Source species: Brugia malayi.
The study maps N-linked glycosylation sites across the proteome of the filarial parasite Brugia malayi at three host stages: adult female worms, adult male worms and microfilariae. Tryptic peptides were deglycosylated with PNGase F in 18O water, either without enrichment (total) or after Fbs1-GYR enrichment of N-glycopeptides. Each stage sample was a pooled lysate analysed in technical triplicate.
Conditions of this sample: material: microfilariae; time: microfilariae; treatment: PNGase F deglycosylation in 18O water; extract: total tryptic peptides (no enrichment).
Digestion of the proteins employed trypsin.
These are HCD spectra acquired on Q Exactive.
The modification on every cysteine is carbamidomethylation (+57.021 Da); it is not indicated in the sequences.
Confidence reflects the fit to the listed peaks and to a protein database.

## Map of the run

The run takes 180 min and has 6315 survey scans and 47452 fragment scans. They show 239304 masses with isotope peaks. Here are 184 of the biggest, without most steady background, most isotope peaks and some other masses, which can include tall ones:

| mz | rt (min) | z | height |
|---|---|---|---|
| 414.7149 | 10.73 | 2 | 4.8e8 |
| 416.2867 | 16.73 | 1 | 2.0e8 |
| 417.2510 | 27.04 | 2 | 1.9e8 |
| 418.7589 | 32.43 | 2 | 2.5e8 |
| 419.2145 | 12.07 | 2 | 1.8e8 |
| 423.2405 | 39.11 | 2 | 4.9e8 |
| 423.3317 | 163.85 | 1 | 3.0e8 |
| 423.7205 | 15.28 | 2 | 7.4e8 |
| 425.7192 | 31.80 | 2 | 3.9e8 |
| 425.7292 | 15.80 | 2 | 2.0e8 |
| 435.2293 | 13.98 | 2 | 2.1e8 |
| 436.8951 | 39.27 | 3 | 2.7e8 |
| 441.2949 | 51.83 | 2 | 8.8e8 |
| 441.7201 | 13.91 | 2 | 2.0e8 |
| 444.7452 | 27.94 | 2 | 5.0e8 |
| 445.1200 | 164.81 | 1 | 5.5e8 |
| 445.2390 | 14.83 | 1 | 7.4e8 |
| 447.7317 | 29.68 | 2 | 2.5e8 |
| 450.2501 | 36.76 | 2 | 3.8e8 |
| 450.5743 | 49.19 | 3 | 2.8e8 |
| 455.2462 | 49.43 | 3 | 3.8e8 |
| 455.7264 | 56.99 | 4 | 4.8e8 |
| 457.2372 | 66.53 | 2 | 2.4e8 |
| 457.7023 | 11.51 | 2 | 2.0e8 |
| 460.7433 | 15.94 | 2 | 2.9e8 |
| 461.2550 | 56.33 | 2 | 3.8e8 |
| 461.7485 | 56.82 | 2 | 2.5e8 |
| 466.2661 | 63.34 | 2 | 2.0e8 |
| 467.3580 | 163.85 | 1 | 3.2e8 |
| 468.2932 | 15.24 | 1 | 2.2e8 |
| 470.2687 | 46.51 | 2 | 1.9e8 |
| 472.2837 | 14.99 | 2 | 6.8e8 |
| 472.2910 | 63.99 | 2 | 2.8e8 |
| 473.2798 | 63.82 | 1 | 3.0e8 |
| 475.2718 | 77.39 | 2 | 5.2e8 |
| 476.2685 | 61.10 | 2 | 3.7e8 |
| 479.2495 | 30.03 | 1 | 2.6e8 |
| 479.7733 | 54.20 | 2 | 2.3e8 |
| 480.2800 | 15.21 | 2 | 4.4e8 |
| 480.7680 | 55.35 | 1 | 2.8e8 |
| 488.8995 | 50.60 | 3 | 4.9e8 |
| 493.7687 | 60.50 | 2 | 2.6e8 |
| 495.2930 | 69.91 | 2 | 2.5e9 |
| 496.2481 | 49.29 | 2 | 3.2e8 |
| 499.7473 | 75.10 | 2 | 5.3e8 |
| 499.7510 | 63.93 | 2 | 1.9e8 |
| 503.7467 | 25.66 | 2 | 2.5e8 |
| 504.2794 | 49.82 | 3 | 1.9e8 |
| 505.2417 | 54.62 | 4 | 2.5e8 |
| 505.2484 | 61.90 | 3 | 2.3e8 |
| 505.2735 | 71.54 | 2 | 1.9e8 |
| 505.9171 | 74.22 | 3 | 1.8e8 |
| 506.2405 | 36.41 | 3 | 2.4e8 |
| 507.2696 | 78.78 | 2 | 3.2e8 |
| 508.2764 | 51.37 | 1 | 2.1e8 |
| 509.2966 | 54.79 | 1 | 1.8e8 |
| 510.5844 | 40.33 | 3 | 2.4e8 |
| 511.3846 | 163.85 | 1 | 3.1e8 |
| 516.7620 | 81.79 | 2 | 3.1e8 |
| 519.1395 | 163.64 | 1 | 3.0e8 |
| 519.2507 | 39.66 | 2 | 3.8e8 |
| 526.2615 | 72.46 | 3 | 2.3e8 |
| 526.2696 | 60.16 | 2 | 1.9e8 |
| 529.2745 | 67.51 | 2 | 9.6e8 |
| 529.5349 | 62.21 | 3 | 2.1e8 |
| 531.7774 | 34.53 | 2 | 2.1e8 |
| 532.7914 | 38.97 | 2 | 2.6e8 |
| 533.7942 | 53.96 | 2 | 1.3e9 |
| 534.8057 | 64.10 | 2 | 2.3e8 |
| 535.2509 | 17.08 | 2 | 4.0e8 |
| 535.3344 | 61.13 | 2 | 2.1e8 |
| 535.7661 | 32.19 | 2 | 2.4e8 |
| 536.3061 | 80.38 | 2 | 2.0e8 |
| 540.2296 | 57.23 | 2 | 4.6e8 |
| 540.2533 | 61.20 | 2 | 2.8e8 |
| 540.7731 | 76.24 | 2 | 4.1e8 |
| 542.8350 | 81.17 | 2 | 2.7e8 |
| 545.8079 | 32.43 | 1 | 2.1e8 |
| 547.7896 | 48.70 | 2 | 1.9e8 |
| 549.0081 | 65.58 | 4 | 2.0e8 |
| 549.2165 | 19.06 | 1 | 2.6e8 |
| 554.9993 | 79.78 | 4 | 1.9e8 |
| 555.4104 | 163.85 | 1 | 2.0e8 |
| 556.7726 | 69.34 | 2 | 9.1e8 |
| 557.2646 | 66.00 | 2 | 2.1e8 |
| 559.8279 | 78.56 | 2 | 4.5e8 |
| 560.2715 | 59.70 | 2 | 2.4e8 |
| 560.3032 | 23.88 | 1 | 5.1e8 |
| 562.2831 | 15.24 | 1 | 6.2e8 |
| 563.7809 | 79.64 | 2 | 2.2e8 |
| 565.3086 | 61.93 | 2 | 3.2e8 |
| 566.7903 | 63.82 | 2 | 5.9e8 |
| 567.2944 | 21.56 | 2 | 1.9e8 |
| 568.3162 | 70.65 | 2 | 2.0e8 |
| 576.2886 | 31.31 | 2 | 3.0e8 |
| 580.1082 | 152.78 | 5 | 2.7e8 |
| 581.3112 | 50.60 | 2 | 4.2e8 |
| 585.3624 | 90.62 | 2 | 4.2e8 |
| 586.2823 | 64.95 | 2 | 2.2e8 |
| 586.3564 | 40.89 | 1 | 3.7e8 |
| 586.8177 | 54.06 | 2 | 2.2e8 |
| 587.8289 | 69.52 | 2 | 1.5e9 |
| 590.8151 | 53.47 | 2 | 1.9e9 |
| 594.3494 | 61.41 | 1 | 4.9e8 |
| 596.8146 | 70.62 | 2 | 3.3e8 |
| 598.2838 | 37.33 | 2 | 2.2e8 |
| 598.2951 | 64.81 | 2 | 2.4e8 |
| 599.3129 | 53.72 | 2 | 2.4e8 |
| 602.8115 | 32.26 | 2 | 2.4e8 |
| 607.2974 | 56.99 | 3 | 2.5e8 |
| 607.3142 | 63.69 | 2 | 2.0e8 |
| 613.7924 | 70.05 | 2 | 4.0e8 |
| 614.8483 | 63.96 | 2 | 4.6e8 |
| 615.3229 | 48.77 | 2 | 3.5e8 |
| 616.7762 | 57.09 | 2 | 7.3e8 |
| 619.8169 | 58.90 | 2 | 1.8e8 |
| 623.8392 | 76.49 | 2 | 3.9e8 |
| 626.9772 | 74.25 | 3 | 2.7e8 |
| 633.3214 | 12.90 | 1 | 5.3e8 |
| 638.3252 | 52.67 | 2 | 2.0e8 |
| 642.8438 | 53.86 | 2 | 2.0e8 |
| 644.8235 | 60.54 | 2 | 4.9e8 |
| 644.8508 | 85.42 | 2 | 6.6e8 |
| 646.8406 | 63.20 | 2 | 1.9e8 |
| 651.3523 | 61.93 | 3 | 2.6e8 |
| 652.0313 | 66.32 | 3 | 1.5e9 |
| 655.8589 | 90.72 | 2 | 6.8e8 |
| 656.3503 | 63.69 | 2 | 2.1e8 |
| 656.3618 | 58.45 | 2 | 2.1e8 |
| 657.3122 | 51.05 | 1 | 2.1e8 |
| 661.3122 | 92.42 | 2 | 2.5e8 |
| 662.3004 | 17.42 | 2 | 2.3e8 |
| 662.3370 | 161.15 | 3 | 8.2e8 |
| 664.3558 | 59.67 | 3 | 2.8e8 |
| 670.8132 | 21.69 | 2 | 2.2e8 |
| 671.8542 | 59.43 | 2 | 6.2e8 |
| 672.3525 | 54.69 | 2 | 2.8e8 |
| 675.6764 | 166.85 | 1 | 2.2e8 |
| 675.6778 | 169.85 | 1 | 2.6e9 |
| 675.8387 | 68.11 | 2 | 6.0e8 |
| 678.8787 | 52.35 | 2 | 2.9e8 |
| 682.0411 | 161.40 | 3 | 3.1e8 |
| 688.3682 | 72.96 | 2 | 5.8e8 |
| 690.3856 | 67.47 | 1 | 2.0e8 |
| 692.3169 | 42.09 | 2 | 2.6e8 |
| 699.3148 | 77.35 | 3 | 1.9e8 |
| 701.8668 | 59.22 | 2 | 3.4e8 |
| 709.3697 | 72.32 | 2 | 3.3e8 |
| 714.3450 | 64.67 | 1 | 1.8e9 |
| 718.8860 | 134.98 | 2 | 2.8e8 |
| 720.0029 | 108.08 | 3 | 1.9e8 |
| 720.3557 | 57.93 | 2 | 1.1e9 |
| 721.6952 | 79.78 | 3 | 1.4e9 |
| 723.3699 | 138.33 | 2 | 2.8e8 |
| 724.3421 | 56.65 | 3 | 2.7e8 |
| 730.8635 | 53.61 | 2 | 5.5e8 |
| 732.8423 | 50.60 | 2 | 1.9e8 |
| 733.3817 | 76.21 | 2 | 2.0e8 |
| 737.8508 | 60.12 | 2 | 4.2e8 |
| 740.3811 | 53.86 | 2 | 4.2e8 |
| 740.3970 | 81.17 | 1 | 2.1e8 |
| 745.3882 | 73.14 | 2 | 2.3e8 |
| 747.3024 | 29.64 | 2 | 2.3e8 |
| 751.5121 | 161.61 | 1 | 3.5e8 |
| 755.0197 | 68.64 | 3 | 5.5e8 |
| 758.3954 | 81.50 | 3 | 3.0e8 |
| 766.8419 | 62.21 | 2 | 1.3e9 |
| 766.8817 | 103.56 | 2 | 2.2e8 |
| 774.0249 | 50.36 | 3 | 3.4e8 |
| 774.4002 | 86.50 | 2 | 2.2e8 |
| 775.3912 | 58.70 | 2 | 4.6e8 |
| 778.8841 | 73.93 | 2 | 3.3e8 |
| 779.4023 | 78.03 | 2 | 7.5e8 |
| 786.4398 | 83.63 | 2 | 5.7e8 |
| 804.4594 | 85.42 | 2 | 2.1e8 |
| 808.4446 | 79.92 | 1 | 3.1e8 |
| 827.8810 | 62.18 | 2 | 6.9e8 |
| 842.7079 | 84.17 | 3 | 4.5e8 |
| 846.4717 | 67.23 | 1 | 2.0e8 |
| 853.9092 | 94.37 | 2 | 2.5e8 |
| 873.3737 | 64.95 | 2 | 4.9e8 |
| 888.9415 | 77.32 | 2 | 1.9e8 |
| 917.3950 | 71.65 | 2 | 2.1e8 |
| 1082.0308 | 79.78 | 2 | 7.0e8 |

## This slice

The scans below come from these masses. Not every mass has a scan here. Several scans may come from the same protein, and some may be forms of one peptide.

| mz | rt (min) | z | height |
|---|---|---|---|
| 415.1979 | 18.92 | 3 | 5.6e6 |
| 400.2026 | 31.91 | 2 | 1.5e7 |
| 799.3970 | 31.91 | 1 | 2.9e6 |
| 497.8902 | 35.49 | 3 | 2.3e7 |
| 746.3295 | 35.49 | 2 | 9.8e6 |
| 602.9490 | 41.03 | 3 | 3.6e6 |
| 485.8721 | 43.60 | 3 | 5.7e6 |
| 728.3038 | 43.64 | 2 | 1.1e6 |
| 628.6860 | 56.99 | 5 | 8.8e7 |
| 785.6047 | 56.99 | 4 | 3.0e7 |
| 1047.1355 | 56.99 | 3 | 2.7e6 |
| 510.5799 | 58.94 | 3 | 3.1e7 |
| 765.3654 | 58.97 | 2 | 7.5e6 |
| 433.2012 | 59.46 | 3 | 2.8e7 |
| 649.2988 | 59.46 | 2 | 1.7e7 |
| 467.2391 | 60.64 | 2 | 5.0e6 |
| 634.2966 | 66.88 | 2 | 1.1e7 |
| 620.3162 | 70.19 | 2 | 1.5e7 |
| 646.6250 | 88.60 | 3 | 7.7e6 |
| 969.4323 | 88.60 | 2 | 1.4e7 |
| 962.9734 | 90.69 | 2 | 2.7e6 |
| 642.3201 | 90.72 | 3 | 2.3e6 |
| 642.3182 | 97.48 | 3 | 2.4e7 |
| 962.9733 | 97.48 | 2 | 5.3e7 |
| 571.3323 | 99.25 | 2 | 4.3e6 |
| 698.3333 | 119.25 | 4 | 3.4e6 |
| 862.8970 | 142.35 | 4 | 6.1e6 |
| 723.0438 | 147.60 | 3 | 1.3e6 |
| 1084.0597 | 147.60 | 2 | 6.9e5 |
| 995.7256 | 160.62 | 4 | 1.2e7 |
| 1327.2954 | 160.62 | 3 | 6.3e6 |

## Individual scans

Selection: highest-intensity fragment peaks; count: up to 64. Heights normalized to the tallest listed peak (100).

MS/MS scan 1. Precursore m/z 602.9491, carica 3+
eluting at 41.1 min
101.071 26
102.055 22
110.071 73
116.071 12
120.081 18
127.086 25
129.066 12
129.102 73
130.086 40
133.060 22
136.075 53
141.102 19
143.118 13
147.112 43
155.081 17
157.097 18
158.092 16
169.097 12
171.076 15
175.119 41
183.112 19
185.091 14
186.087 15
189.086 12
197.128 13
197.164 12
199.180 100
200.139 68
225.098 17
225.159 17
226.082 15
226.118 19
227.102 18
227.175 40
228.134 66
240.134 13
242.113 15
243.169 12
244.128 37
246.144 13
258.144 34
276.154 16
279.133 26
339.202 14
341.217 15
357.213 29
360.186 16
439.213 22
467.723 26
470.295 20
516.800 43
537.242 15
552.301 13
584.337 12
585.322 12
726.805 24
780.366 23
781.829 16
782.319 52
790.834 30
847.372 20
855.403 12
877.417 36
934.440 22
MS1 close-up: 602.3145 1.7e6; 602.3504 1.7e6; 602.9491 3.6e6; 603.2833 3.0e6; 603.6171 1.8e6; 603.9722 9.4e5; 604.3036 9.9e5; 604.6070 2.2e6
Annotation: Imm-Q = 101.071, Imm-E = 102.055, Imm-H = 110.071, y1-H2O = 129.102, y1-NH3 = 130.086, Imm-Y = 136.075, y1 = 147.112, a2 = 199.180, b2 = 227.175, y2-H2O = 258.144, y2 = 276.154, y4 = 552.301, y12(2+) = 726.805, y13-H2O(2+) = 781.829, y13-NH3(2+) = 782.319, y13(2+) = 790.834, y14(2+) = 847.372, y7 = 855.403
Proposed sequence: ILQNADCHSTDYIEK [0.99]

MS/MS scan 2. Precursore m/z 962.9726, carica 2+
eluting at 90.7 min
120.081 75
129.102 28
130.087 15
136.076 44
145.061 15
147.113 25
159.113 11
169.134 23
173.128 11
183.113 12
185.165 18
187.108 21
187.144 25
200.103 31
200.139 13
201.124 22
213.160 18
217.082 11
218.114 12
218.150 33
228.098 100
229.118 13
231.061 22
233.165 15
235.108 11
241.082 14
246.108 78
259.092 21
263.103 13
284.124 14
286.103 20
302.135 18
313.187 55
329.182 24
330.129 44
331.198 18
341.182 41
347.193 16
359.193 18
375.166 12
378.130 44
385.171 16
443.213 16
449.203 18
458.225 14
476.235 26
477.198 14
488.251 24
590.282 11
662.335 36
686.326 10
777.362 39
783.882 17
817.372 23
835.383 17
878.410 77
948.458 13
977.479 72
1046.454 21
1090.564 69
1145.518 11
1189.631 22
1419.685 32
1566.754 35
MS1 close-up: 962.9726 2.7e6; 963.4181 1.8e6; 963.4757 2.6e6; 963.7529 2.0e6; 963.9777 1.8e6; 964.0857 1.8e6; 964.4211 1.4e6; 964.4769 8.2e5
Annotation: Imm-F = 120.081, y1-H2O = 129.102, y1-NH3 = 130.087, b2 = 145.061, y1 = 147.113, int SV-CO = 159.113, int VI-CO = 185.165, int SV = 187.108, y2-H2O = 200.139, y2-NH3 = 201.124, int VI = 213.160, int TD = 217.082, a3 = 218.114, y2 = 218.150, b3-H2O = 228.098, int VE = 229.118, int DD = 231.061, int FD-CO = 235.108, int EE-H2O = 241.082, b3 = 246.108, int EE = 259.092, int FD = 263.103, int DSV-H2O = 284.124, int DSV = 302.135, y3-H2O = 329.182, int DDV = 330.129, a4 = 331.198, b4-H2O = 341.182, y3 = 347.193, b4 = 359.193, int FDD = 378.130, int DDVI = 443.213, y4-H2O = 458.225, y4 = 476.235, int FDDV = 477.198, b5-H2O = 488.251, y6 = 662.335, y7 = 777.362, y14(2+) = 783.882, b8-H2O = 817.372, b8 = 835.383, y8 = 878.410, y9 = 977.479, y10 = 1090.564, y11 = 1189.631, y13 = 1419.685, y14 = 1566.754
Proposed sequence: SGTIFDDVIVTDSVEEAK [0.99]

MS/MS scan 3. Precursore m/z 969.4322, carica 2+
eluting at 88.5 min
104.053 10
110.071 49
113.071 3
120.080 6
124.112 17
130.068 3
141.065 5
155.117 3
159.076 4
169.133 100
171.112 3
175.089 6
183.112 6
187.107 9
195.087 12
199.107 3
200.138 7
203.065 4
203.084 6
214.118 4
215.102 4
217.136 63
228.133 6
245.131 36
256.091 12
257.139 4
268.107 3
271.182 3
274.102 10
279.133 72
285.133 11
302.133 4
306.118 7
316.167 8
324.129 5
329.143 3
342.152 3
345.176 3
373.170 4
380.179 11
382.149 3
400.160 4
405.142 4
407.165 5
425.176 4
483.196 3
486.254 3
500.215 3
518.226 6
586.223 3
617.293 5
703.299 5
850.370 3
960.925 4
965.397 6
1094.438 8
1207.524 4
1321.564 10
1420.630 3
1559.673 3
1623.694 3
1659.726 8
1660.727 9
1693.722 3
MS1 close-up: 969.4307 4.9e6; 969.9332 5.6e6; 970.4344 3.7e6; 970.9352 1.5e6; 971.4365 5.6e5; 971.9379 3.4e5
Annotation: Imm-M = 104.053, Imm-H = 110.071, Imm-F = 120.080, int AS-H2O = 141.065, int AS = 159.076, int TP-CO = 171.112, int MA-CO = 175.089, int DV-CO = 187.107, int HG = 195.087, int TP = 199.107, int NL-CO = 200.138, int SD = 203.065, int MA = 203.084, int VN = 214.118, int DV = 215.102, a2 = 217.136, int NL = 228.133, b2 = 245.131, int ASD-H2O = 256.091, int FH-CO = 257.139, int ASD = 274.102, y2 = 279.133, int FH = 285.133, int SDV = 302.133, int HGE-H2O = 306.118, b3 = 316.167, int HGE = 324.129, int DVN = 329.143, int FHG = 342.152, int ASDV = 373.170, y3 = 380.179, int DFH = 400.160, int MASD = 405.142, int HGET = 425.176, b5-H2O = 500.215, b5 = 518.226, b6 = 617.293, y6 = 703.299, y7 = 850.370, y8 = 965.397, y9 = 1094.438, y10 = 1207.524, y11 = 1321.564, y12 = 1420.630, b15 = 1659.726, b15 iso1 = 1660.727, y15 = 1693.722
Proposed sequence: LMASDVNLEDFHGETPY [0.99]

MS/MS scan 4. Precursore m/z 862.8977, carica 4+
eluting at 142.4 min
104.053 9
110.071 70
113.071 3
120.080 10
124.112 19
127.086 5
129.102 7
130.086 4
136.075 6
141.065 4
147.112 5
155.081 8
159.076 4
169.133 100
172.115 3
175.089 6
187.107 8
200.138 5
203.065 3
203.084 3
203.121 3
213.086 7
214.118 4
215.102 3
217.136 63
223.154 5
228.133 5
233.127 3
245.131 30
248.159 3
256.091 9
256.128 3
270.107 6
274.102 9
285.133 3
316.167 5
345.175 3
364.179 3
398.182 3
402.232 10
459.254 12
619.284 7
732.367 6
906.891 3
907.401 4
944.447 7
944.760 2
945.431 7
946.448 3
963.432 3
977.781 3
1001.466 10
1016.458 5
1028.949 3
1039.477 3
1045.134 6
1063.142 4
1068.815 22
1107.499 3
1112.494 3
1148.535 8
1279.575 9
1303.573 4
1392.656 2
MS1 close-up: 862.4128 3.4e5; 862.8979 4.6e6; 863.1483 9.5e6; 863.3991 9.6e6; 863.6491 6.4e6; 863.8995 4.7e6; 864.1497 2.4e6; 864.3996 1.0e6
Annotation: Imm-M = 104.053, Imm-H = 110.071, Imm-F = 120.080, int GP-CO = 127.086, y1-H2O = 129.102, y1-NH3 = 130.086, Imm-Y = 136.075, int AS-H2O = 141.065, y1 = 147.112, int GP = 155.081, int AS = 159.076, int MA-CO = 175.089, int DV-CO = 187.107, int NL-CO = 200.138, int SD = 203.065, int MA = 203.084, int PD = 213.086, int VN = 214.118, int DV = 215.102, a2 = 217.136, int NL = 228.133, b2 = 245.131, y2 = 248.159, int ASD-H2O = 256.091, int PGT = 256.128, int GPD = 270.107, int ASD = 274.102, int FH = 285.133, b3 = 316.167, int PYH = 398.182, y4 = 402.232, y5 = 459.254, y6 = 619.284, y7 = 732.367, y9 = 944.447, y25(3+) = 944.760, y26(3+) = 977.781, y10 = 1001.466, b18(2+) = 1028.949, y28(3+) = 1045.134, y29(3+) = 1068.815, y20(2+) = 1107.499, y30(3+) = 1112.494, y11 = 1148.535, y12 = 1279.575, y13 = 1392.656
Proposed sequence: LMASDVNLEDFHGETPYHIMFGPDICGPGTK [0.99]

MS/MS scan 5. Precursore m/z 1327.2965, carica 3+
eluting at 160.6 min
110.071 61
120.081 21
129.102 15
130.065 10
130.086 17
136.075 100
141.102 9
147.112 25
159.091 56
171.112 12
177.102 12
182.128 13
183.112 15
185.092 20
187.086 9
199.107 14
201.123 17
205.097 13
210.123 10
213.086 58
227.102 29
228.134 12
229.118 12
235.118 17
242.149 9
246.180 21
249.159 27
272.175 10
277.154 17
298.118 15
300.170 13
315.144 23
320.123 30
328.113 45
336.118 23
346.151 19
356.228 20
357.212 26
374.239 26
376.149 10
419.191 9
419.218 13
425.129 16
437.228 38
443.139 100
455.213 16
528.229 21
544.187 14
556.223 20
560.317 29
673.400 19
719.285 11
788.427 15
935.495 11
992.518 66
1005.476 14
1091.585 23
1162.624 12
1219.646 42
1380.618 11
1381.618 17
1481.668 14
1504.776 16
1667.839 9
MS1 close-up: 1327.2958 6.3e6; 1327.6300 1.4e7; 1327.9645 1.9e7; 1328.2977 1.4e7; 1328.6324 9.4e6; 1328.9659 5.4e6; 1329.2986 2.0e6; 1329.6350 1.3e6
Annotation: Imm-H = 110.071, Imm-F = 120.081, y1-H2O = 129.102, y1-NH3 = 130.086, Imm-Y = 136.075, y1 = 147.112, Imm-W = 159.091, int IG = 171.112, int GF-CO = 177.102, int PD-CO = 185.092, int TP = 199.107, int ID-CO = 201.123, int GF = 205.097, int PD = 213.086, int PE = 227.102, int QV = 228.134, int ID = 229.118, int HP = 235.118, int IGA = 242.149, y2 = 246.180, int LY-CO = 249.159, a2 = 272.175, int LY = 277.154, b2 = 300.170, int WQ = 315.144, int GFD = 320.123, int PDD = 328.113, int YGD = 336.118, y3-H2O = 356.228, y3-NH3 = 357.212, y3 = 374.239, int PDY = 376.149, int VGFD = 419.191, b3-H2O = 419.218, b3 = 437.228, int PDDD = 443.139, int PEID = 455.213, int PDDDL = 556.223, y4 = 560.317, y5 = 673.400, int PDDDLY = 719.285, y6 = 788.427, y7 = 935.495, y8 = 992.518, b8 = 1005.476, y9 = 1091.585, y10 = 1162.624, y11 = 1219.646, b11 = 1380.618, b11 iso1 = 1381.618, b12 = 1481.668, y14 = 1504.776, y15 = 1667.839
Proposed sequence: WIHPEIDNPDYTPDDDLYLYGDIGAVGFDLWQVK [0.99]

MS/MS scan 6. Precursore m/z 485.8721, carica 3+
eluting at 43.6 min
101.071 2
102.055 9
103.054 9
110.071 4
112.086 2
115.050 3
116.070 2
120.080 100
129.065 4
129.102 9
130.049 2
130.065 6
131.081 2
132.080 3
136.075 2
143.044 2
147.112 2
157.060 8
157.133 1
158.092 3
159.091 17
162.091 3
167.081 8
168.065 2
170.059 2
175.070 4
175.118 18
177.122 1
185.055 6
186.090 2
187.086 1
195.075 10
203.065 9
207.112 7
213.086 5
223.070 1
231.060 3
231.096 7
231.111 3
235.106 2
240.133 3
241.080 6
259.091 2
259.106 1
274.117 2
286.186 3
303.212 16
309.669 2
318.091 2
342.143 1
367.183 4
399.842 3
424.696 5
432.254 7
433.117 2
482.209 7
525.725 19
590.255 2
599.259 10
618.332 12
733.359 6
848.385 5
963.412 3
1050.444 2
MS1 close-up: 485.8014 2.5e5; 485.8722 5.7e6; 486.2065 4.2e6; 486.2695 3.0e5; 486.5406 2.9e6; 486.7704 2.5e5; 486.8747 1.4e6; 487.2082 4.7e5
Annotation: a1 = 102.055, Imm-R-NH3 = 112.086, Imm-F = 120.080, y1-NH3 = 158.092, Imm-W = 159.091, int SD-CO = 175.070, y1 = 175.118, int SD-H2O = 185.055, int SD = 203.065, int FS-CO = 207.112, int DD = 231.060, a2 = 231.096, int FS = 235.106, b2-H2O = 241.080, b2 = 259.091, y2-NH3 = 286.186, y2 = 303.212, y4(2+) = 309.669, int SDD = 318.091, y5(2+) = 367.183, y9(3+) = 399.842, y6(2+) = 424.696, y3 = 432.254, int SDDD = 433.117, y7(2+) = 482.209, y8(2+) = 525.725, y9-H2O(2+) = 590.255, y9(2+) = 599.259, y4 = 618.332, y5 = 733.359, y6 = 848.385, y7 = 963.412, y8 = 1050.444
Proposed sequence: EEFSDDDWEKR [0.99]

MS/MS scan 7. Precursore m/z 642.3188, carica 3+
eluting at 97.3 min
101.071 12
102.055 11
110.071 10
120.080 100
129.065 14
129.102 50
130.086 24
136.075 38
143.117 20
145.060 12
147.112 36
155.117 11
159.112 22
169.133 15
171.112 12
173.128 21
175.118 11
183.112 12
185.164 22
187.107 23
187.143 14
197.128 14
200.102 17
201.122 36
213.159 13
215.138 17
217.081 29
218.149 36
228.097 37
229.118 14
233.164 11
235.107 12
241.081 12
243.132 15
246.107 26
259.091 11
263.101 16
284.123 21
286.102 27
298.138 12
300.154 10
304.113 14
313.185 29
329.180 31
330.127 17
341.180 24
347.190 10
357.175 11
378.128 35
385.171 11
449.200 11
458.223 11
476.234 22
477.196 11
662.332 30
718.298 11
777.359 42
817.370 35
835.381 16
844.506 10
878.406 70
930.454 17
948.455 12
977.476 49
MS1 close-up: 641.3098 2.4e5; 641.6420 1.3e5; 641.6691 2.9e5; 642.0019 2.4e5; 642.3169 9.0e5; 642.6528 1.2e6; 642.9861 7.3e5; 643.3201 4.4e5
Same neutral mass as scan 2, at another charge, but 7 min later. Recurring here: scan 2's y1, y2, y3, y4, y6, y7, y8 and y9.
Annotation: Imm-E = 102.055, Imm-F = 120.080, y1-H2O = 129.102, y1-NH3 = 130.086, b2 = 145.060, y1 = 147.112, int SV-CO = 159.112, int VI-CO = 185.164, int SV = 187.107, int TI-CO = 187.143, int TI-H2O = 197.128, y2-NH3 = 201.122, int VI = 213.159, int TI = 215.138, int TD = 217.081, y2 = 218.149, b3-H2O = 228.097, int VE = 229.118, int FD-CO = 235.107, int EE-H2O = 241.081, b3 = 246.107, int EE = 259.091, int FD = 263.101, int TDS-H2O = 286.102, int TDS = 304.113, y3-H2O = 329.180, int DDV = 330.127, b4-H2O = 341.180, y3 = 347.190, int FDD = 378.128, y4-H2O = 458.223, y4 = 476.234, int FDDV = 477.196, y6 = 662.332, b7-H2O = 718.298, y7 = 777.359, b8-H2O = 817.370, b8 = 835.381, y8 = 878.406, b9-H2O = 930.454, b9 = 948.455, y9 = 977.476
Proposed sequence: SGTIFDDVIVTDSVEEAK [0.99]

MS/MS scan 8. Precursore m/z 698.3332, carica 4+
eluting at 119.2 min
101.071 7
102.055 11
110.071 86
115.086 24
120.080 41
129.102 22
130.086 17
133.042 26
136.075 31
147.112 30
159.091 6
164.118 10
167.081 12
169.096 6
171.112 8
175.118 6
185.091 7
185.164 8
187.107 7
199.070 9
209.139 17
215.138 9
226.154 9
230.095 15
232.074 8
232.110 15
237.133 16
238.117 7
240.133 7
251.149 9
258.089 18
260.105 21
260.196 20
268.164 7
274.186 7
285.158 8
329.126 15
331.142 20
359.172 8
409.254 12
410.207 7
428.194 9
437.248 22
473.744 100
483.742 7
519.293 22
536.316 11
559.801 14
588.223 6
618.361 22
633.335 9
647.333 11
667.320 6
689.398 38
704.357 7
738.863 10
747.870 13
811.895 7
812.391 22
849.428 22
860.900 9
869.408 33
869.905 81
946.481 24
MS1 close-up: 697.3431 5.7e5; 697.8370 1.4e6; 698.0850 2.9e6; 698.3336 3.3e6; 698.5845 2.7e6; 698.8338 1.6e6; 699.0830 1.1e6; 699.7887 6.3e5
Annotation: no assignments
Proposed sequence: no confident match

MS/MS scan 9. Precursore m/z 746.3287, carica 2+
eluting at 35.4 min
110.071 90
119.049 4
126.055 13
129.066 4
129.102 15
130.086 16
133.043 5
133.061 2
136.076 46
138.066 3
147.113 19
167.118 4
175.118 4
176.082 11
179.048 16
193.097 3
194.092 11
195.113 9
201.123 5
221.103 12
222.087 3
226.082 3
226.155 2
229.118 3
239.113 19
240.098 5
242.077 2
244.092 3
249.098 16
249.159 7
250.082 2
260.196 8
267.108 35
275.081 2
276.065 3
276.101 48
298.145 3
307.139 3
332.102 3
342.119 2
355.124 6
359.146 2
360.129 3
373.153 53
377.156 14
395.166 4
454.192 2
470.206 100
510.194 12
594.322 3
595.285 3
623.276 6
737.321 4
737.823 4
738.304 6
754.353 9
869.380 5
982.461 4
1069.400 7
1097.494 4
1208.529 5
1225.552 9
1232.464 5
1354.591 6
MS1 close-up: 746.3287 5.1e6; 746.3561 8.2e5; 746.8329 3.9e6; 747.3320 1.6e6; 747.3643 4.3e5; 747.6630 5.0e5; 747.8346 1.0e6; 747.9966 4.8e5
Annotation: Imm-H = 110.071, y1-H2O = 129.102, y1-NH3 = 130.086, Imm-C(cam) = 133.043, Imm-Y = 136.076, y1 = 147.113, int DI-CO = 201.123, int DI = 229.118, a2 = 239.113, int QD = 244.092, b2-H2O = 249.098, y2 = 260.196, b2 = 267.108, int CGG = 275.081, int DC = 276.065, int CGGG = 332.102, b3-H2O = 377.156, b3 = 395.166, b4 = 510.194, y6 = 594.322, a5 = 595.285, b5 = 623.276, prec-H2O(2+) = 737.321, prec-H2O(2+) iso1 = 737.823, b6 = 738.304, y7 = 754.353, y8 = 869.380, y9 = 982.461, b10 = 1069.400, y10 = 1097.494, y11-NH3 = 1208.529, y11 = 1225.552, b11 = 1232.464, y12 = 1354.591
Proposed sequence: HEQDIDCGGGYIK [0.99]

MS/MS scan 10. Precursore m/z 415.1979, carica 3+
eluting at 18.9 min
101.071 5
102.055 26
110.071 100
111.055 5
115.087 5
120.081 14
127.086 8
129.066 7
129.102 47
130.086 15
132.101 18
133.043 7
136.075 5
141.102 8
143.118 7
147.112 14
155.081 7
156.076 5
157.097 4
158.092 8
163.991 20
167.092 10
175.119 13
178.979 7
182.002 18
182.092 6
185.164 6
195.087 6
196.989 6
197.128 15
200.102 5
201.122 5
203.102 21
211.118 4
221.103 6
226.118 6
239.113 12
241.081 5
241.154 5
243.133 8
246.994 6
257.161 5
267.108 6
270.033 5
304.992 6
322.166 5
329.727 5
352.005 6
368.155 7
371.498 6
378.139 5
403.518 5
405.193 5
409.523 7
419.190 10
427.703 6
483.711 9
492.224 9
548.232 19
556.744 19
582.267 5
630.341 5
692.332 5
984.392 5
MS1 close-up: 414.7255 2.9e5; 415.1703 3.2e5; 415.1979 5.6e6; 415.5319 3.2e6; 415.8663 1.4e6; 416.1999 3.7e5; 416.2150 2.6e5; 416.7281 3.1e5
Annotation: Imm-E = 102.055, Imm-H = 110.071, b2(2+) = 129.102, y1 = 132.101, y2-H2O = 243.133, int ETH = 368.155, prec-NH3(3+) = 409.523, b7-NH3(2+) = 419.190, b7(2+) = 427.703, b8-NH3(2+) = 483.711, b8(2+) = 492.224, b9-NH3(2+) = 548.232, b9(2+) = 556.744
Proposed sequence: KKDDETHEEL [0.90]

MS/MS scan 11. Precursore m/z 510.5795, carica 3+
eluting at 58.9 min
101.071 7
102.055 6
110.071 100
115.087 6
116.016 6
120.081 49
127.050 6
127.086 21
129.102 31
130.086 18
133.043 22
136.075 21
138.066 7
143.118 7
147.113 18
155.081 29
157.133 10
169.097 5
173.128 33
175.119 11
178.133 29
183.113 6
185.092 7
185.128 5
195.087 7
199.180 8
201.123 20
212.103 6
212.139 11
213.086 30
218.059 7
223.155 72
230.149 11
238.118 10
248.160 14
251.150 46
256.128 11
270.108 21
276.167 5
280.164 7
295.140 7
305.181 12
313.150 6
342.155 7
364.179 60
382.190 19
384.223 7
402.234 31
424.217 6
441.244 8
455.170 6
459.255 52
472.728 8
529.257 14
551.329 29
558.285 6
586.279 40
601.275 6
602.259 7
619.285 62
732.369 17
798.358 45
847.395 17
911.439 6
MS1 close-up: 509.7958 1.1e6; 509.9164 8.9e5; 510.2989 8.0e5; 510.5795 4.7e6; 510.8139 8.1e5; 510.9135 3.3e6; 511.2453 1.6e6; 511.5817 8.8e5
Compared with scan 4, the neutral mass is about 1918.85 Da lighter. Recurring here: scan 4's y1, y2, y4, y5, y6 and y7.
Annotation: Imm-H = 110.071, Imm-F = 120.081, int GP-CO = 127.086, y1-H2O = 129.102, y1-NH3 = 130.086, Imm-C(cam) = 133.043, y1 = 147.113, int GP = 155.081, int PD-CO = 185.092, int GPG = 212.103, int PD = 213.086, int CG = 218.059, a2 = 223.155, y2-H2O = 230.149, y2 = 248.160, b2 = 251.150, b4-H2O(2+) = 256.128, int GPD = 270.108, y3 = 305.181, int GPGT = 313.150, b3-H2O = 364.179, b3 = 382.190, y4-H2O = 384.223, y4 = 402.234, y5-H2O = 441.244, y5 = 459.255, y9(2+) = 472.728, b4 = 529.257, a5 = 558.285, b5 = 586.279, y6-H2O = 601.275, y6-NH3 = 602.259, y6 = 619.285, y7 = 732.369, b7 = 798.358, y8 = 847.395, b8 = 911.439
Proposed sequence: HIMFGPDICGPGTK [0.99]

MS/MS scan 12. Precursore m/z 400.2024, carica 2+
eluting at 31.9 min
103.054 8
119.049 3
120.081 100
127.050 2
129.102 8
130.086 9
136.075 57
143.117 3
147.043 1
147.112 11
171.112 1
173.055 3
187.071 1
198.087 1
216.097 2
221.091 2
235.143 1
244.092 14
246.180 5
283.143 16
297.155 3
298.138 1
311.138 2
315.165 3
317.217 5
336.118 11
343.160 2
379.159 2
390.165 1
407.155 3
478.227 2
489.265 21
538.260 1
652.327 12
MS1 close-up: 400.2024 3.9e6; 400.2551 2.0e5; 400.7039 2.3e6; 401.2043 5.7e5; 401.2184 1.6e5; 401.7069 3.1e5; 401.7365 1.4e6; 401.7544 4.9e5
Annotation: Imm-F = 120.081, y1-H2O = 129.102, y1-NH3 = 130.086, Imm-Y = 136.075, int AV-CO = 143.117, y1 = 147.112, int AV = 171.112, int GD = 173.055, int DA = 187.071, int YG = 221.091, int GDA = 244.092, y2 = 246.180, a2 = 283.143, b2 = 311.138, y3 = 317.217, int YGD = 336.118, int GDAV = 343.160, int YGDA = 407.155, y5 = 489.265, y6 = 652.327
Proposed sequence: FYGDAVK [0.99]

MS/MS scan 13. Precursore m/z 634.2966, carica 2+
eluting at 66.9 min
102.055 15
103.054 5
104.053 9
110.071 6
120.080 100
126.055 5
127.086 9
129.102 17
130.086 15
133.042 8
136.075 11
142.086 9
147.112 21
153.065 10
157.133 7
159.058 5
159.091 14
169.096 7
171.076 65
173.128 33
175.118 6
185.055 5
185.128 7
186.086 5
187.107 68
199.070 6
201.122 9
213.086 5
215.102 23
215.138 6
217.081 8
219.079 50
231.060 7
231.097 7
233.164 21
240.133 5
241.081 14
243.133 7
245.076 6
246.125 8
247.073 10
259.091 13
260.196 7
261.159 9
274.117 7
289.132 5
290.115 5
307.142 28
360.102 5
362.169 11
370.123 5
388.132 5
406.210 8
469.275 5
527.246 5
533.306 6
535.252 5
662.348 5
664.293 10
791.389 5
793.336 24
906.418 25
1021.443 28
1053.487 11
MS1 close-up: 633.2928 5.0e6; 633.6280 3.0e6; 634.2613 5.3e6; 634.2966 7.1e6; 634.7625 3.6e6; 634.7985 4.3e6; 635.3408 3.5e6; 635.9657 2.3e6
Annotation: Imm-E = 102.055, Imm-F = 120.080, y1-H2O = 129.102, y1-NH3 = 130.086, Imm-C(cam) = 133.042, y1 = 147.112, a2 = 187.107, b2 = 215.102, int LE-CO = 215.138, int EE-CO = 231.097, int FL-CO = 233.164, int EE-H2O = 241.081, int LE = 243.133, int EE = 259.091, int FL = 261.159, y2-H2O = 289.132, y2-NH3 = 290.115, y2 = 307.142, b3 = 362.169, int EEE-H2O = 370.123, int EEE = 388.132, y3 = 406.210, y8(2+) = 527.246, y4 = 535.252, y5 = 664.293, y6 = 793.336, y7 = 906.418, y8 = 1053.487
Proposed sequence: DVFLEEEVCK [0.99]
Further peaks fit a co-eluting peptide: DMDDEESWIK (2+, m/z 634.26): b2 = 247.073, y2 = 260.196, y4 = 533.306, y5 = 662.348, y6 = 791.389, y8 = 1021.443

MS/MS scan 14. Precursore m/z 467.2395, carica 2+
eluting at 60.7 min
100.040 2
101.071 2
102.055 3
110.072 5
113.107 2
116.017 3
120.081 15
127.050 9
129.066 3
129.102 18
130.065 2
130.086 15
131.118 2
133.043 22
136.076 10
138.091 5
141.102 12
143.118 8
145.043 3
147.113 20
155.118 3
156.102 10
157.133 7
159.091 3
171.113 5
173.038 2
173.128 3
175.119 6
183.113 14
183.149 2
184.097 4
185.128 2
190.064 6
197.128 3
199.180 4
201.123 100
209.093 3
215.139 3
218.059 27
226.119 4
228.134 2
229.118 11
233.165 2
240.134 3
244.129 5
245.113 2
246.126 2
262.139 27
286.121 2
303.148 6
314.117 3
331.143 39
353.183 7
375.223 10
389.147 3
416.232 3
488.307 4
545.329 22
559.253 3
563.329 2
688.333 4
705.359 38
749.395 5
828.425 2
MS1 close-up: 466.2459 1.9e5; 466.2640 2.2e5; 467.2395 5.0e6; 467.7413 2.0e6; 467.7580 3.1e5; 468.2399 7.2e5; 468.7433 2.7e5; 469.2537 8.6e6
Annotation: y1-H2O = 129.102, y1-NH3 = 130.086, Imm-C(cam) = 133.043, int GL-CO = 143.118, y1 = 147.113, int GL = 171.113, int CG-CO = 190.064, a2 = 201.123, int CG = 218.059, b2 = 229.118, y2-H2O = 244.129, y2-NH3 = 245.113, y2 = 262.139, int LCG = 331.143, y6(2+) = 353.183, y3 = 375.223, b3 = 389.147, y4 = 488.307, y5 = 545.329, b5 = 559.253, y6-NH3 = 688.333, y6 = 705.359
Proposed sequence: DLCGLIDK [0.99]

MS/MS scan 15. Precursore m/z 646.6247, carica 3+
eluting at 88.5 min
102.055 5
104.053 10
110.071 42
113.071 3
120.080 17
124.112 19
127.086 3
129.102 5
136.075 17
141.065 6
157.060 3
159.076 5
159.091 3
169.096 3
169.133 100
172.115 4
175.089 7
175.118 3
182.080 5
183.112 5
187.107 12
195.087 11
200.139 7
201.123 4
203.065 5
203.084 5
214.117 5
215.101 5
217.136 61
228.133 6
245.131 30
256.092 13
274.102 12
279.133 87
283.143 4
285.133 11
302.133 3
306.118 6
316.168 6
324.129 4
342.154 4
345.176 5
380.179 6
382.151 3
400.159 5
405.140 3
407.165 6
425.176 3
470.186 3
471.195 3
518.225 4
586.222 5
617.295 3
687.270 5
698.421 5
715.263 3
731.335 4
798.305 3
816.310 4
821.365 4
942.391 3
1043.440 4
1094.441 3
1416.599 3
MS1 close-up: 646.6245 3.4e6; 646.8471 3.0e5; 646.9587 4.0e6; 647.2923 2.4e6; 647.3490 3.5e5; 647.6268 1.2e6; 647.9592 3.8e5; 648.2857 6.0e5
The same neutral mass as scan 3, in a different charge state and at about the same time. Shared peaks include that scan's b2, b3, b5, b6, y2, y3 and y9.
Annotation: Imm-E = 102.055, Imm-M = 104.053, Imm-H = 110.071, Imm-F = 120.080, Imm-Y = 136.075, int AS-H2O = 141.065, int AS = 159.076, int MA-CO = 175.089, y1 = 182.080, int DV-CO = 187.107, int HG = 195.087, int NL-CO = 200.139, int SD = 203.065, int MA = 203.084, int VN = 214.117, int DV = 215.101, a2 = 217.136, int NL = 228.133, b2 = 245.131, int ASD-H2O = 256.092, int ASD = 274.102, y2 = 279.133, int FH = 285.133, int SDV = 302.133, int HGE-H2O = 306.118, b3 = 316.168, int HGE = 324.129, int FHG = 342.154, y3 = 380.179, int DFH = 400.159, int MASD = 405.140, int HGET = 425.176, int FHGE = 471.195, b5 = 518.225, b6 = 617.295, b7 = 731.335, b15-H2O(2+) = 821.365, y9 = 1094.441
Proposed sequence: LMASDVNLEDFHGETPY [0.99]

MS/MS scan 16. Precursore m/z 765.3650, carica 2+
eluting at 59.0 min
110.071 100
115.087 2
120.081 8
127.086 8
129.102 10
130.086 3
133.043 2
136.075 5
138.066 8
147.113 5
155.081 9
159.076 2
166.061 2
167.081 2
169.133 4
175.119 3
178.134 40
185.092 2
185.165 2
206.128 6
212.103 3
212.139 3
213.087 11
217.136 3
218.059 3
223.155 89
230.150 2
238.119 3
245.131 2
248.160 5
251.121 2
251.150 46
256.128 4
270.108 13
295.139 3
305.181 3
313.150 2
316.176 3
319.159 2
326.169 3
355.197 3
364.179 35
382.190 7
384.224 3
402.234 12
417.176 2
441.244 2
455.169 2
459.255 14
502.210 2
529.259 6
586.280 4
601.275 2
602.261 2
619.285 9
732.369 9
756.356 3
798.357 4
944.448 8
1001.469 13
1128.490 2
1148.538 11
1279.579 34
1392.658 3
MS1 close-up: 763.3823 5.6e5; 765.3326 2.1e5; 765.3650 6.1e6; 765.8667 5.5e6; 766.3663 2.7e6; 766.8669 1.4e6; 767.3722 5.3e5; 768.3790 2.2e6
The same neutral mass as scan 11, at another charge and at about the same time. Shared peaks include scan 11's b7, y1, y2, y3, y4, y5, y6 and y7.
Annotation: Imm-H = 110.071, Imm-F = 120.081, int GP-CO = 127.086, y1-H2O = 129.102, y1-NH3 = 130.086, Imm-C(cam) = 133.043, y1 = 147.113, int GP = 155.081, int GT = 159.076, int PD-CO = 185.092, int GPG = 212.103, int PD = 213.087, int IM-CO = 217.136, int CG = 218.059, a2 = 223.155, y2-H2O = 230.150, int PGT-H2O = 238.119, int IM = 245.131, y2 = 248.160, b2 = 251.150, int PGT = 256.128, int GPD = 270.108, y3 = 305.181, int GPGT = 313.150, int PDI = 326.169, b3-H2O = 364.179, b3 = 382.190, y4-H2O = 384.224, y4 = 402.234, int FGPD = 417.176, y5-H2O = 441.244, y5 = 459.255, b4 = 529.259, b5 = 586.280, y6-H2O = 601.275, y6-NH3 = 602.261, y6 = 619.285, y7 = 732.369, prec-H2O(2+) = 756.356, b7 = 798.357, y9 = 944.448, y10 = 1001.469, b10 = 1128.490, y11 = 1148.538, y12 = 1279.579, y13 = 1392.658
Proposed sequence: HIMFGPDICGPGTK [0.99]

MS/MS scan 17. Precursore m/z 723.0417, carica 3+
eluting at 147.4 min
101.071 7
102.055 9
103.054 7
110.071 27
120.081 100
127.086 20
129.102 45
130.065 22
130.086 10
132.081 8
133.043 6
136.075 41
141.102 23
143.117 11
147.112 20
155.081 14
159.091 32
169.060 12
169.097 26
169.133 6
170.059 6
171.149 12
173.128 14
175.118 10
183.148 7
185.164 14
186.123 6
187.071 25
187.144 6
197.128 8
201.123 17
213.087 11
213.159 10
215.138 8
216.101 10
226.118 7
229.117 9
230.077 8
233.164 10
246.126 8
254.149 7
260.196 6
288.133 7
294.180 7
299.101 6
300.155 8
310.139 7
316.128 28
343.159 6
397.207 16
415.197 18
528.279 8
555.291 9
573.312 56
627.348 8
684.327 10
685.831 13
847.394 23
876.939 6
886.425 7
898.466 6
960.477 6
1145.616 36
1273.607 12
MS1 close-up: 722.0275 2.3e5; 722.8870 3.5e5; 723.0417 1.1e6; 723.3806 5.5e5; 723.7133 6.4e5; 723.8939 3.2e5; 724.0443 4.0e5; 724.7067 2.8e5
Annotation: Imm-E = 102.055, Imm-F = 120.081, y1-H2O = 129.102, y1-NH3 = 130.086, Imm-Y = 136.075, y1 = 147.112, Imm-W = 159.091, a2 = 288.133, y2 = 294.180, int PPD = 310.139, b2 = 316.128, b3 = 415.197, b4 = 528.279, y5 = 555.291, b5 = 627.348, y6 = 684.327, y12(2+) = 685.831, y7 = 847.394, y8 = 960.477, y11 = 1273.607
Proposed sequence: WEVLVIGPPDTLYEGGFFK [0.99]

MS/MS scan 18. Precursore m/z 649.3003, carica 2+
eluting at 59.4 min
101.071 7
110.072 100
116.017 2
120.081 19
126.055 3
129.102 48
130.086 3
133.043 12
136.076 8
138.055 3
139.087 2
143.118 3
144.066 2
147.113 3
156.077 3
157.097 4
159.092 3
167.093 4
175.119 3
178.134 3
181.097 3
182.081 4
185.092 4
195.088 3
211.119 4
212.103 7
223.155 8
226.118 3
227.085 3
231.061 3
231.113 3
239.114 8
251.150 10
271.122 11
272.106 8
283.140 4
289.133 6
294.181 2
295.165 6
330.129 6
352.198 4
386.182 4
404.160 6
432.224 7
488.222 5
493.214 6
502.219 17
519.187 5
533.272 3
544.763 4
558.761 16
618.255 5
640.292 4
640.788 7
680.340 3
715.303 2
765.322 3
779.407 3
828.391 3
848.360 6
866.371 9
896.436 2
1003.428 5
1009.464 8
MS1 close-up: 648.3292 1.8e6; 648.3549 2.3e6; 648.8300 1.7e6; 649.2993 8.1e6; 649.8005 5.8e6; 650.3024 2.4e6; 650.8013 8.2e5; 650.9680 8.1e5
Annotation: Imm-H = 110.072, Imm-F = 120.081, a1 = 133.043, Imm-Y = 136.076, y1 = 182.081, int TH-CO = 211.119, int HL-CO = 223.155, int DD = 231.061, int TH = 239.114, int HL = 251.150, b2-H2O = 271.122, b2-NH3 = 272.106, b2 = 289.133, y2 = 295.165, int DDV = 330.129, int THL = 352.198, int FTH = 386.182, b3 = 404.160, y3 = 432.224, b8-H2O(2+) = 493.214, b8(2+) = 502.219, b4 = 519.187, y4 = 533.272, b9(2+) = 558.761, b5 = 618.255, prec-H2O(2+) = 640.292, prec-NH3(2+) = 640.788, y5 = 680.340, b6 = 765.322, y6 = 779.407, b7-H2O = 848.360, b7 = 866.371, b8 = 1003.428, y8 = 1009.464
Proposed sequence: CKDDVFTHLY [0.99]

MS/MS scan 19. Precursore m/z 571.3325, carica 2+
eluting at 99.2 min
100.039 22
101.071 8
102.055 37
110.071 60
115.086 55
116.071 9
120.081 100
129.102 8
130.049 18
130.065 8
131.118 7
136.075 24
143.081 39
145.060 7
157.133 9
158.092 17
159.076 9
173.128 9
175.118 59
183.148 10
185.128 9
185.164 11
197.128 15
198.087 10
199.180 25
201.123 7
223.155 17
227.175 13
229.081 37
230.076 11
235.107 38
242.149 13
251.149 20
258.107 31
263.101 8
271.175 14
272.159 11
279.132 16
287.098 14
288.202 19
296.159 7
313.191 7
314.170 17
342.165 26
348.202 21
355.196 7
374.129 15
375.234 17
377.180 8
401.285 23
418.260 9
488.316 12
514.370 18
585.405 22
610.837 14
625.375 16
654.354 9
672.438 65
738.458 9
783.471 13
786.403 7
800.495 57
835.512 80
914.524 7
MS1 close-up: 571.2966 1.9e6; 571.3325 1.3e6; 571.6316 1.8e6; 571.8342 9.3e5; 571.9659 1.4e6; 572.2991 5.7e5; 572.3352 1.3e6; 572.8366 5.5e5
Annotation: b1 = 100.039, Imm-Q = 101.071, Imm-E = 102.055, y1-NH3 = 158.092, y1 = 175.118, b2 = 229.081, y2-NH3 = 271.175, int SAL = 272.159, y2 = 288.202, a3 = 314.170, b3 = 342.165, y3 = 401.285, y4 = 514.370, y5 = 585.405, y6 = 672.438, y7-NH3 = 783.471, y7 = 800.495
Proposed sequence: (+42.01)-GELQSALLLR [0.99]
Further peaks fit a co-eluting peptide: AADFSGNDVPLHISIR (3+, m/z 571.30): b2 = 143.081, b3 = 258.107, y3 = 375.234, y4 = 488.316, y5 = 625.375, y6 = 738.458, y7 = 835.512

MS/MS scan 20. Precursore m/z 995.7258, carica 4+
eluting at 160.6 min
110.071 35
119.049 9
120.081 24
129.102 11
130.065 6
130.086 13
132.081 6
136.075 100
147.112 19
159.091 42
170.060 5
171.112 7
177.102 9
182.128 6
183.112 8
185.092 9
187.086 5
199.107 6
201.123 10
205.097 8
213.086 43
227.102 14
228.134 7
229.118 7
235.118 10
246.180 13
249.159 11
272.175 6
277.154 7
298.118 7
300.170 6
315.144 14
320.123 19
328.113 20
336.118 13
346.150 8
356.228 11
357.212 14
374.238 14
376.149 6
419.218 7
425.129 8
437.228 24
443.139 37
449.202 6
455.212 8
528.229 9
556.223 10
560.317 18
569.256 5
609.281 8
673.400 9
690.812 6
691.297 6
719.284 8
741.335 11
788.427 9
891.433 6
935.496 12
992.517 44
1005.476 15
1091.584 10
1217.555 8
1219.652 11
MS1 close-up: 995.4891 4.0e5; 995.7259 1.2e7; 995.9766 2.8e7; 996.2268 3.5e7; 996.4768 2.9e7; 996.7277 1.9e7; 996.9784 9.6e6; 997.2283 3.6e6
Same neutral mass as scan 5, in a different charge state and at about the same time. Shared peaks include that scan's y3, y4, y5, y6, y7, y8, y9 and y11.
Annotation: Imm-H = 110.071, Imm-F = 120.081, y1-H2O = 129.102, y1-NH3 = 130.086, Imm-Y = 136.075, y1 = 147.112, Imm-W = 159.091, int IG = 171.112, int GF-CO = 177.102, int PD-CO = 185.092, int TP = 199.107, int ID-CO = 201.123, int GF = 205.097, int PD = 213.086, int PE = 227.102, int QV = 228.134, int ID = 229.118, int HP = 235.118, y2 = 246.180, int LY-CO = 249.159, a2 = 272.175, int LY = 277.154, b2 = 300.170, int WQ = 315.144, int GFD = 320.123, int PDD = 328.113, int YGD = 336.118, y3-H2O = 356.228, y3-NH3 = 357.212, y3 = 374.238, int PDY = 376.149, b3-H2O = 419.218, b3 = 437.228, int PDDD = 443.139, int LYGD = 449.202, int PEID = 455.212, int PDDDL = 556.223, y4 = 560.317, int PEIDN = 569.256, b10(2+) = 609.281, y5 = 673.400, b11(2+) = 690.812, int PDDDLY = 719.284, b12(2+) = 741.335, y6 = 788.427, b7 = 891.433, y7 = 935.496, y8 = 992.517, b8 = 1005.476, y9 = 1091.584, b10 = 1217.555, y11 = 1219.652
Proposed sequence: WIHPEIDNPDYTPDDDLYLYGDIGAVGFDLWQVK [0.99]

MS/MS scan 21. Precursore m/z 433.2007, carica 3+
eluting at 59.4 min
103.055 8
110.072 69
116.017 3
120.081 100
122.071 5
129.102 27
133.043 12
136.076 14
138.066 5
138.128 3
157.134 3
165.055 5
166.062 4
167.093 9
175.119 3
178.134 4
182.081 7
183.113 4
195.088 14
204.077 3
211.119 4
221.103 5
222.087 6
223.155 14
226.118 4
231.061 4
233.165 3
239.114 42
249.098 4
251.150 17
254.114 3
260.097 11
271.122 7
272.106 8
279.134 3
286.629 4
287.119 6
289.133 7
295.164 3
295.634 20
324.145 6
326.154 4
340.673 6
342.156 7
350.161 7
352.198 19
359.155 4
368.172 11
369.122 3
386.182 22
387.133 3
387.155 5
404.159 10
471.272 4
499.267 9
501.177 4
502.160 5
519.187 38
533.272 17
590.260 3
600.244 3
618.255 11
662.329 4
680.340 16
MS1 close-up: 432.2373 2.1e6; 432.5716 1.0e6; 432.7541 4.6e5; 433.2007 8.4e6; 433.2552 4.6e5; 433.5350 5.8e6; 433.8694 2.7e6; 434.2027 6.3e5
The same neutral mass as scan 18, in a different charge state and at about the same time. Shared peaks include that scan's b2, b3, b4, b5, y1, y2, y4 and y5.
Annotation: Imm-H = 110.072, Imm-F = 120.081, a1 = 133.043, Imm-Y = 136.076, y1 = 182.081, int TH-CO = 211.119, int TH-H2O = 221.103, int HL-CO = 223.155, int DD = 231.061, int TH = 239.114, int HL = 251.150, b4(2+) = 260.097, b2-H2O = 271.122, b2-NH3 = 272.106, b2 = 289.133, y2 = 295.164, y5(2+) = 340.673, int THL = 352.198, int KDD = 359.155, int FTH-H2O = 368.172, int FTH = 386.182, b3-NH3 = 387.133, b3 = 404.159, int FTHL = 499.267, b4-H2O = 501.177, b4-NH3 = 502.160, b4 = 519.187, y4 = 533.272, a5 = 590.260, b5-H2O = 600.244, b5 = 618.255, y5-H2O = 662.329, y5 = 680.340
Proposed sequence: CKDDVFTHLY [0.99]

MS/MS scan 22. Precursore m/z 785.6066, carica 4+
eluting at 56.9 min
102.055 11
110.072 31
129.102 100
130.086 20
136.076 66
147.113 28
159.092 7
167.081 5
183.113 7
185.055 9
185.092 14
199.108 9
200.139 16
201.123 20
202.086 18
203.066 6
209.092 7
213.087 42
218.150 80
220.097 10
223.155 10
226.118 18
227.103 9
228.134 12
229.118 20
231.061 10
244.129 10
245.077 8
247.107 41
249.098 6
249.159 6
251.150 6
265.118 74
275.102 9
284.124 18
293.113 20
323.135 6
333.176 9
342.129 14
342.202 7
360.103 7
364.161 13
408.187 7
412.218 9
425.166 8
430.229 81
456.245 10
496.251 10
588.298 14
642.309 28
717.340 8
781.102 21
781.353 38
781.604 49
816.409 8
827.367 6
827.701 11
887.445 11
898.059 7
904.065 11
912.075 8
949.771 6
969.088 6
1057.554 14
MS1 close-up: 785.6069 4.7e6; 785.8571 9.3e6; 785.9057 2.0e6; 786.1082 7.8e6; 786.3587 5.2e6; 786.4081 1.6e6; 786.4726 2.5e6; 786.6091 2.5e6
Annotation: a1 = 102.055, Imm-H = 110.072, y1-H2O = 129.102, y1-NH3 = 130.086, Imm-Y = 136.076, y1 = 147.113, Imm-W = 159.092, int PD-CO = 185.092, int PE-CO = 199.108, y2-H2O = 200.139, y2-NH3 = 201.123, int DD-CO = 203.066, int PE-H2O = 209.092, int PD = 213.087, y2 = 218.150, int HI-CO = 223.155, int PE = 227.103, int ID = 229.118, int DD = 231.061, int DK = 244.129, int DE = 245.077, int HI = 251.150, a2 = 265.118, b2-H2O = 275.102, int PDA = 284.124, b2 = 293.113, y3 = 333.176, int PED = 342.129, int DDE = 360.103, int PEH = 364.161, y4-H2O = 412.218, int PDPD = 425.166, y4 = 430.229, y6 = 642.309, prec-H2O(4+) = 781.102, prec-NH3(4+) = 781.353, prec-NH3(4+) iso1 = 781.604, b22(3+) = 904.065, y23(3+) = 912.075, y24(3+) = 949.771
Proposed sequence: EYIDDEDDKKPEDWDKPEHIPDPDAK [0.90]

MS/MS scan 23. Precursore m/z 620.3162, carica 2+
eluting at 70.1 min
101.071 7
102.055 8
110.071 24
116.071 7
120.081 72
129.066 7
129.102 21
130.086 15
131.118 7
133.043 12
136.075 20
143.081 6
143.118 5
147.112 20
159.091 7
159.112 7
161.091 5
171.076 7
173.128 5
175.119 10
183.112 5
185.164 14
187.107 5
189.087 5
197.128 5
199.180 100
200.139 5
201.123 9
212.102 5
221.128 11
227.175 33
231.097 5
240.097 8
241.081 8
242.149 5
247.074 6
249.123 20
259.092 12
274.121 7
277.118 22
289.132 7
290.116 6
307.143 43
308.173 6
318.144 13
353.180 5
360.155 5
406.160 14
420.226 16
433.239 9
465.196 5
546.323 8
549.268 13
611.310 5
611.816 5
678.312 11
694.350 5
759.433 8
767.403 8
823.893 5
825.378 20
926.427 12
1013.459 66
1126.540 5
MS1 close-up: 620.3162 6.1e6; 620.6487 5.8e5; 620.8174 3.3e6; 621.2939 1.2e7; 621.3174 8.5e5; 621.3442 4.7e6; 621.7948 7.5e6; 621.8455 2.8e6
Annotation: Imm-E = 102.055, Imm-F = 120.081, y1-H2O = 129.102, y1-NH3 = 130.086, Imm-C(cam) = 133.043, y1 = 147.112, int ST-CO = 161.091, int ST-H2O = 171.076, int LS-CO = 173.128, int LS-H2O = 183.112, int ST = 189.087, a2 = 199.180, int LS = 201.123, int TF-CO = 221.128, b2 = 227.175, int EE-CO = 231.097, int EE-H2O = 241.081, int TF = 249.123, int EE = 259.092, int LC = 274.121, int FE = 277.118, y2-H2O = 289.132, y2-NH3 = 290.116, y2 = 307.143, int FEE = 406.160, y3 = 420.226, int STFE = 465.196, y4 = 549.268, prec-H2O(2+) = 611.310, prec-H2O(2+) iso1 = 611.816, y5 = 678.312, y6 = 825.378, y7 = 926.427, y8 = 1013.459, y9 = 1126.540
Proposed sequence: LLSTFEELCK [0.99]

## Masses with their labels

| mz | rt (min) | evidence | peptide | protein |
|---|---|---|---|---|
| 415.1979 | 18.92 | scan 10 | KKDDETHEEL | bma-crt-1 |
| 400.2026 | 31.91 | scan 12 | FYGDAVK | bma-crt-1 |
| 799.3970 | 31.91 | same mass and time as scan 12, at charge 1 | FYGDAVK | bma-crt-1 |
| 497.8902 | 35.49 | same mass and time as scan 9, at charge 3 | HEQDIDCGGGYIK | bma-crt-1 |
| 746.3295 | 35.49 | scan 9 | HEQDIDCGGGYIK | bma-crt-1 |
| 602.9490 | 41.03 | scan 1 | ILQNADCHSTDYIEK | bma-eif-3.c |
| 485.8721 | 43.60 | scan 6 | EEFSDDDWEKR | bma-crt-1 |
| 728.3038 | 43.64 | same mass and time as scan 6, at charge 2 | EEFSDDDWEKR | bma-crt-1 |
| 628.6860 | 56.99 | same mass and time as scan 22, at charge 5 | EYIDDEDDKKPEDWDKPEHIPDPDAK | bma-crt-1 |
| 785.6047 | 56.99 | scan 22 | EYIDDEDDKKPEDWDKPEHIPDPDAK | bma-crt-1 |
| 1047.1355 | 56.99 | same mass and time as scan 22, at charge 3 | EYIDDEDDKKPEDWDKPEHIPDPDAK | bma-crt-1 |
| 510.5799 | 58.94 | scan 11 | HIMFGPDICGPGTK | bma-crt-1 |
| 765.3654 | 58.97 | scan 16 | HIMFGPDICGPGTK | bma-crt-1 |
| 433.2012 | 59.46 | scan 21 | CKDDVFTHLY | bma-crt-1 |
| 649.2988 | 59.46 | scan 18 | CKDDVFTHLY | bma-crt-1 |
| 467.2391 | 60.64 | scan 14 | DLCGLIDK | bma-eif-3.c |
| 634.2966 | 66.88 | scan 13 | DVFLEEEVCK | bma-eif-3.c |
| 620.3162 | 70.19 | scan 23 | LLSTFEELCK | bma-eif-3.c |
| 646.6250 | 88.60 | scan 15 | LMASDVNLEDFHGETPY | bma-crt-1 |
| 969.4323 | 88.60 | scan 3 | LMASDVNLEDFHGETPY | bma-crt-1 |
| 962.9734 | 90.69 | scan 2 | SGTIFDDVIVTDSVEEAK | bma-crt-1 |
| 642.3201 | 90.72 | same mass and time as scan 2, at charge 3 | SGTIFDDVIVTDSVEEAK | bma-crt-1 |
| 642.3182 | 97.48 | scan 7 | SGTIFDDVIVTDSVEEAK | bma-crt-1 |
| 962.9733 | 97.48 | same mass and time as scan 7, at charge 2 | SGTIFDDVIVTDSVEEAK | bma-crt-1 |
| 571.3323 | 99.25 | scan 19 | (+42.01)-GELQSALLLR | Bma-ubc-7 |
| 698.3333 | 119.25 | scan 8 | unknown | - |
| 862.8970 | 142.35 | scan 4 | LMASDVNLEDFHGETPYHIMFGPDICGPGTK | bma-crt-1 |
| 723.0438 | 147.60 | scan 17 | WEVLVIGPPDTLYEGGFFK | Bma-ubc-7 |
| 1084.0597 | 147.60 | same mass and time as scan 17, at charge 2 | WEVLVIGPPDTLYEGGFFK | Bma-ubc-7 |
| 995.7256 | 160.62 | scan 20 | WIHPEIDNPDYTPDDDLYLYGDIGAVGFDLWQVK | bma-crt-1 |
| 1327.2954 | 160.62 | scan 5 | WIHPEIDNPDYTPDDDLYLYGDIGAVGFDLWQVK | bma-crt-1 |

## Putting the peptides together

- Scans 1, 13, 14 and 23: 4 peptides of Eukaryotic translation initiation factor 3 subunit C (bma-eif-3.c, A0A0K0JL21). These scans cover residues 80-89, 435-449, 455-462 and 474-483 of its 898 residues.
- Scans 2, 3, 4, 5, 6, 7, 9, 10, 11, 12, 15, 16, 18, 20, 21 and 22: 11 peptides of Calreticulin (bma-crt-1, A0A0J9XSV8). These scans cover residues 40-50, 70-76, 114-157, 178-187, 238-263, 304-355 and 412-421 of its 421 residues.
- Scans 17 and 19: 2 peptides of E2 ubiquitin-conjugating enzyme (Bma-ubc-7, A0A0J9Y9B0). These scans cover residues 2-11 and 37-55 of its 167 residues.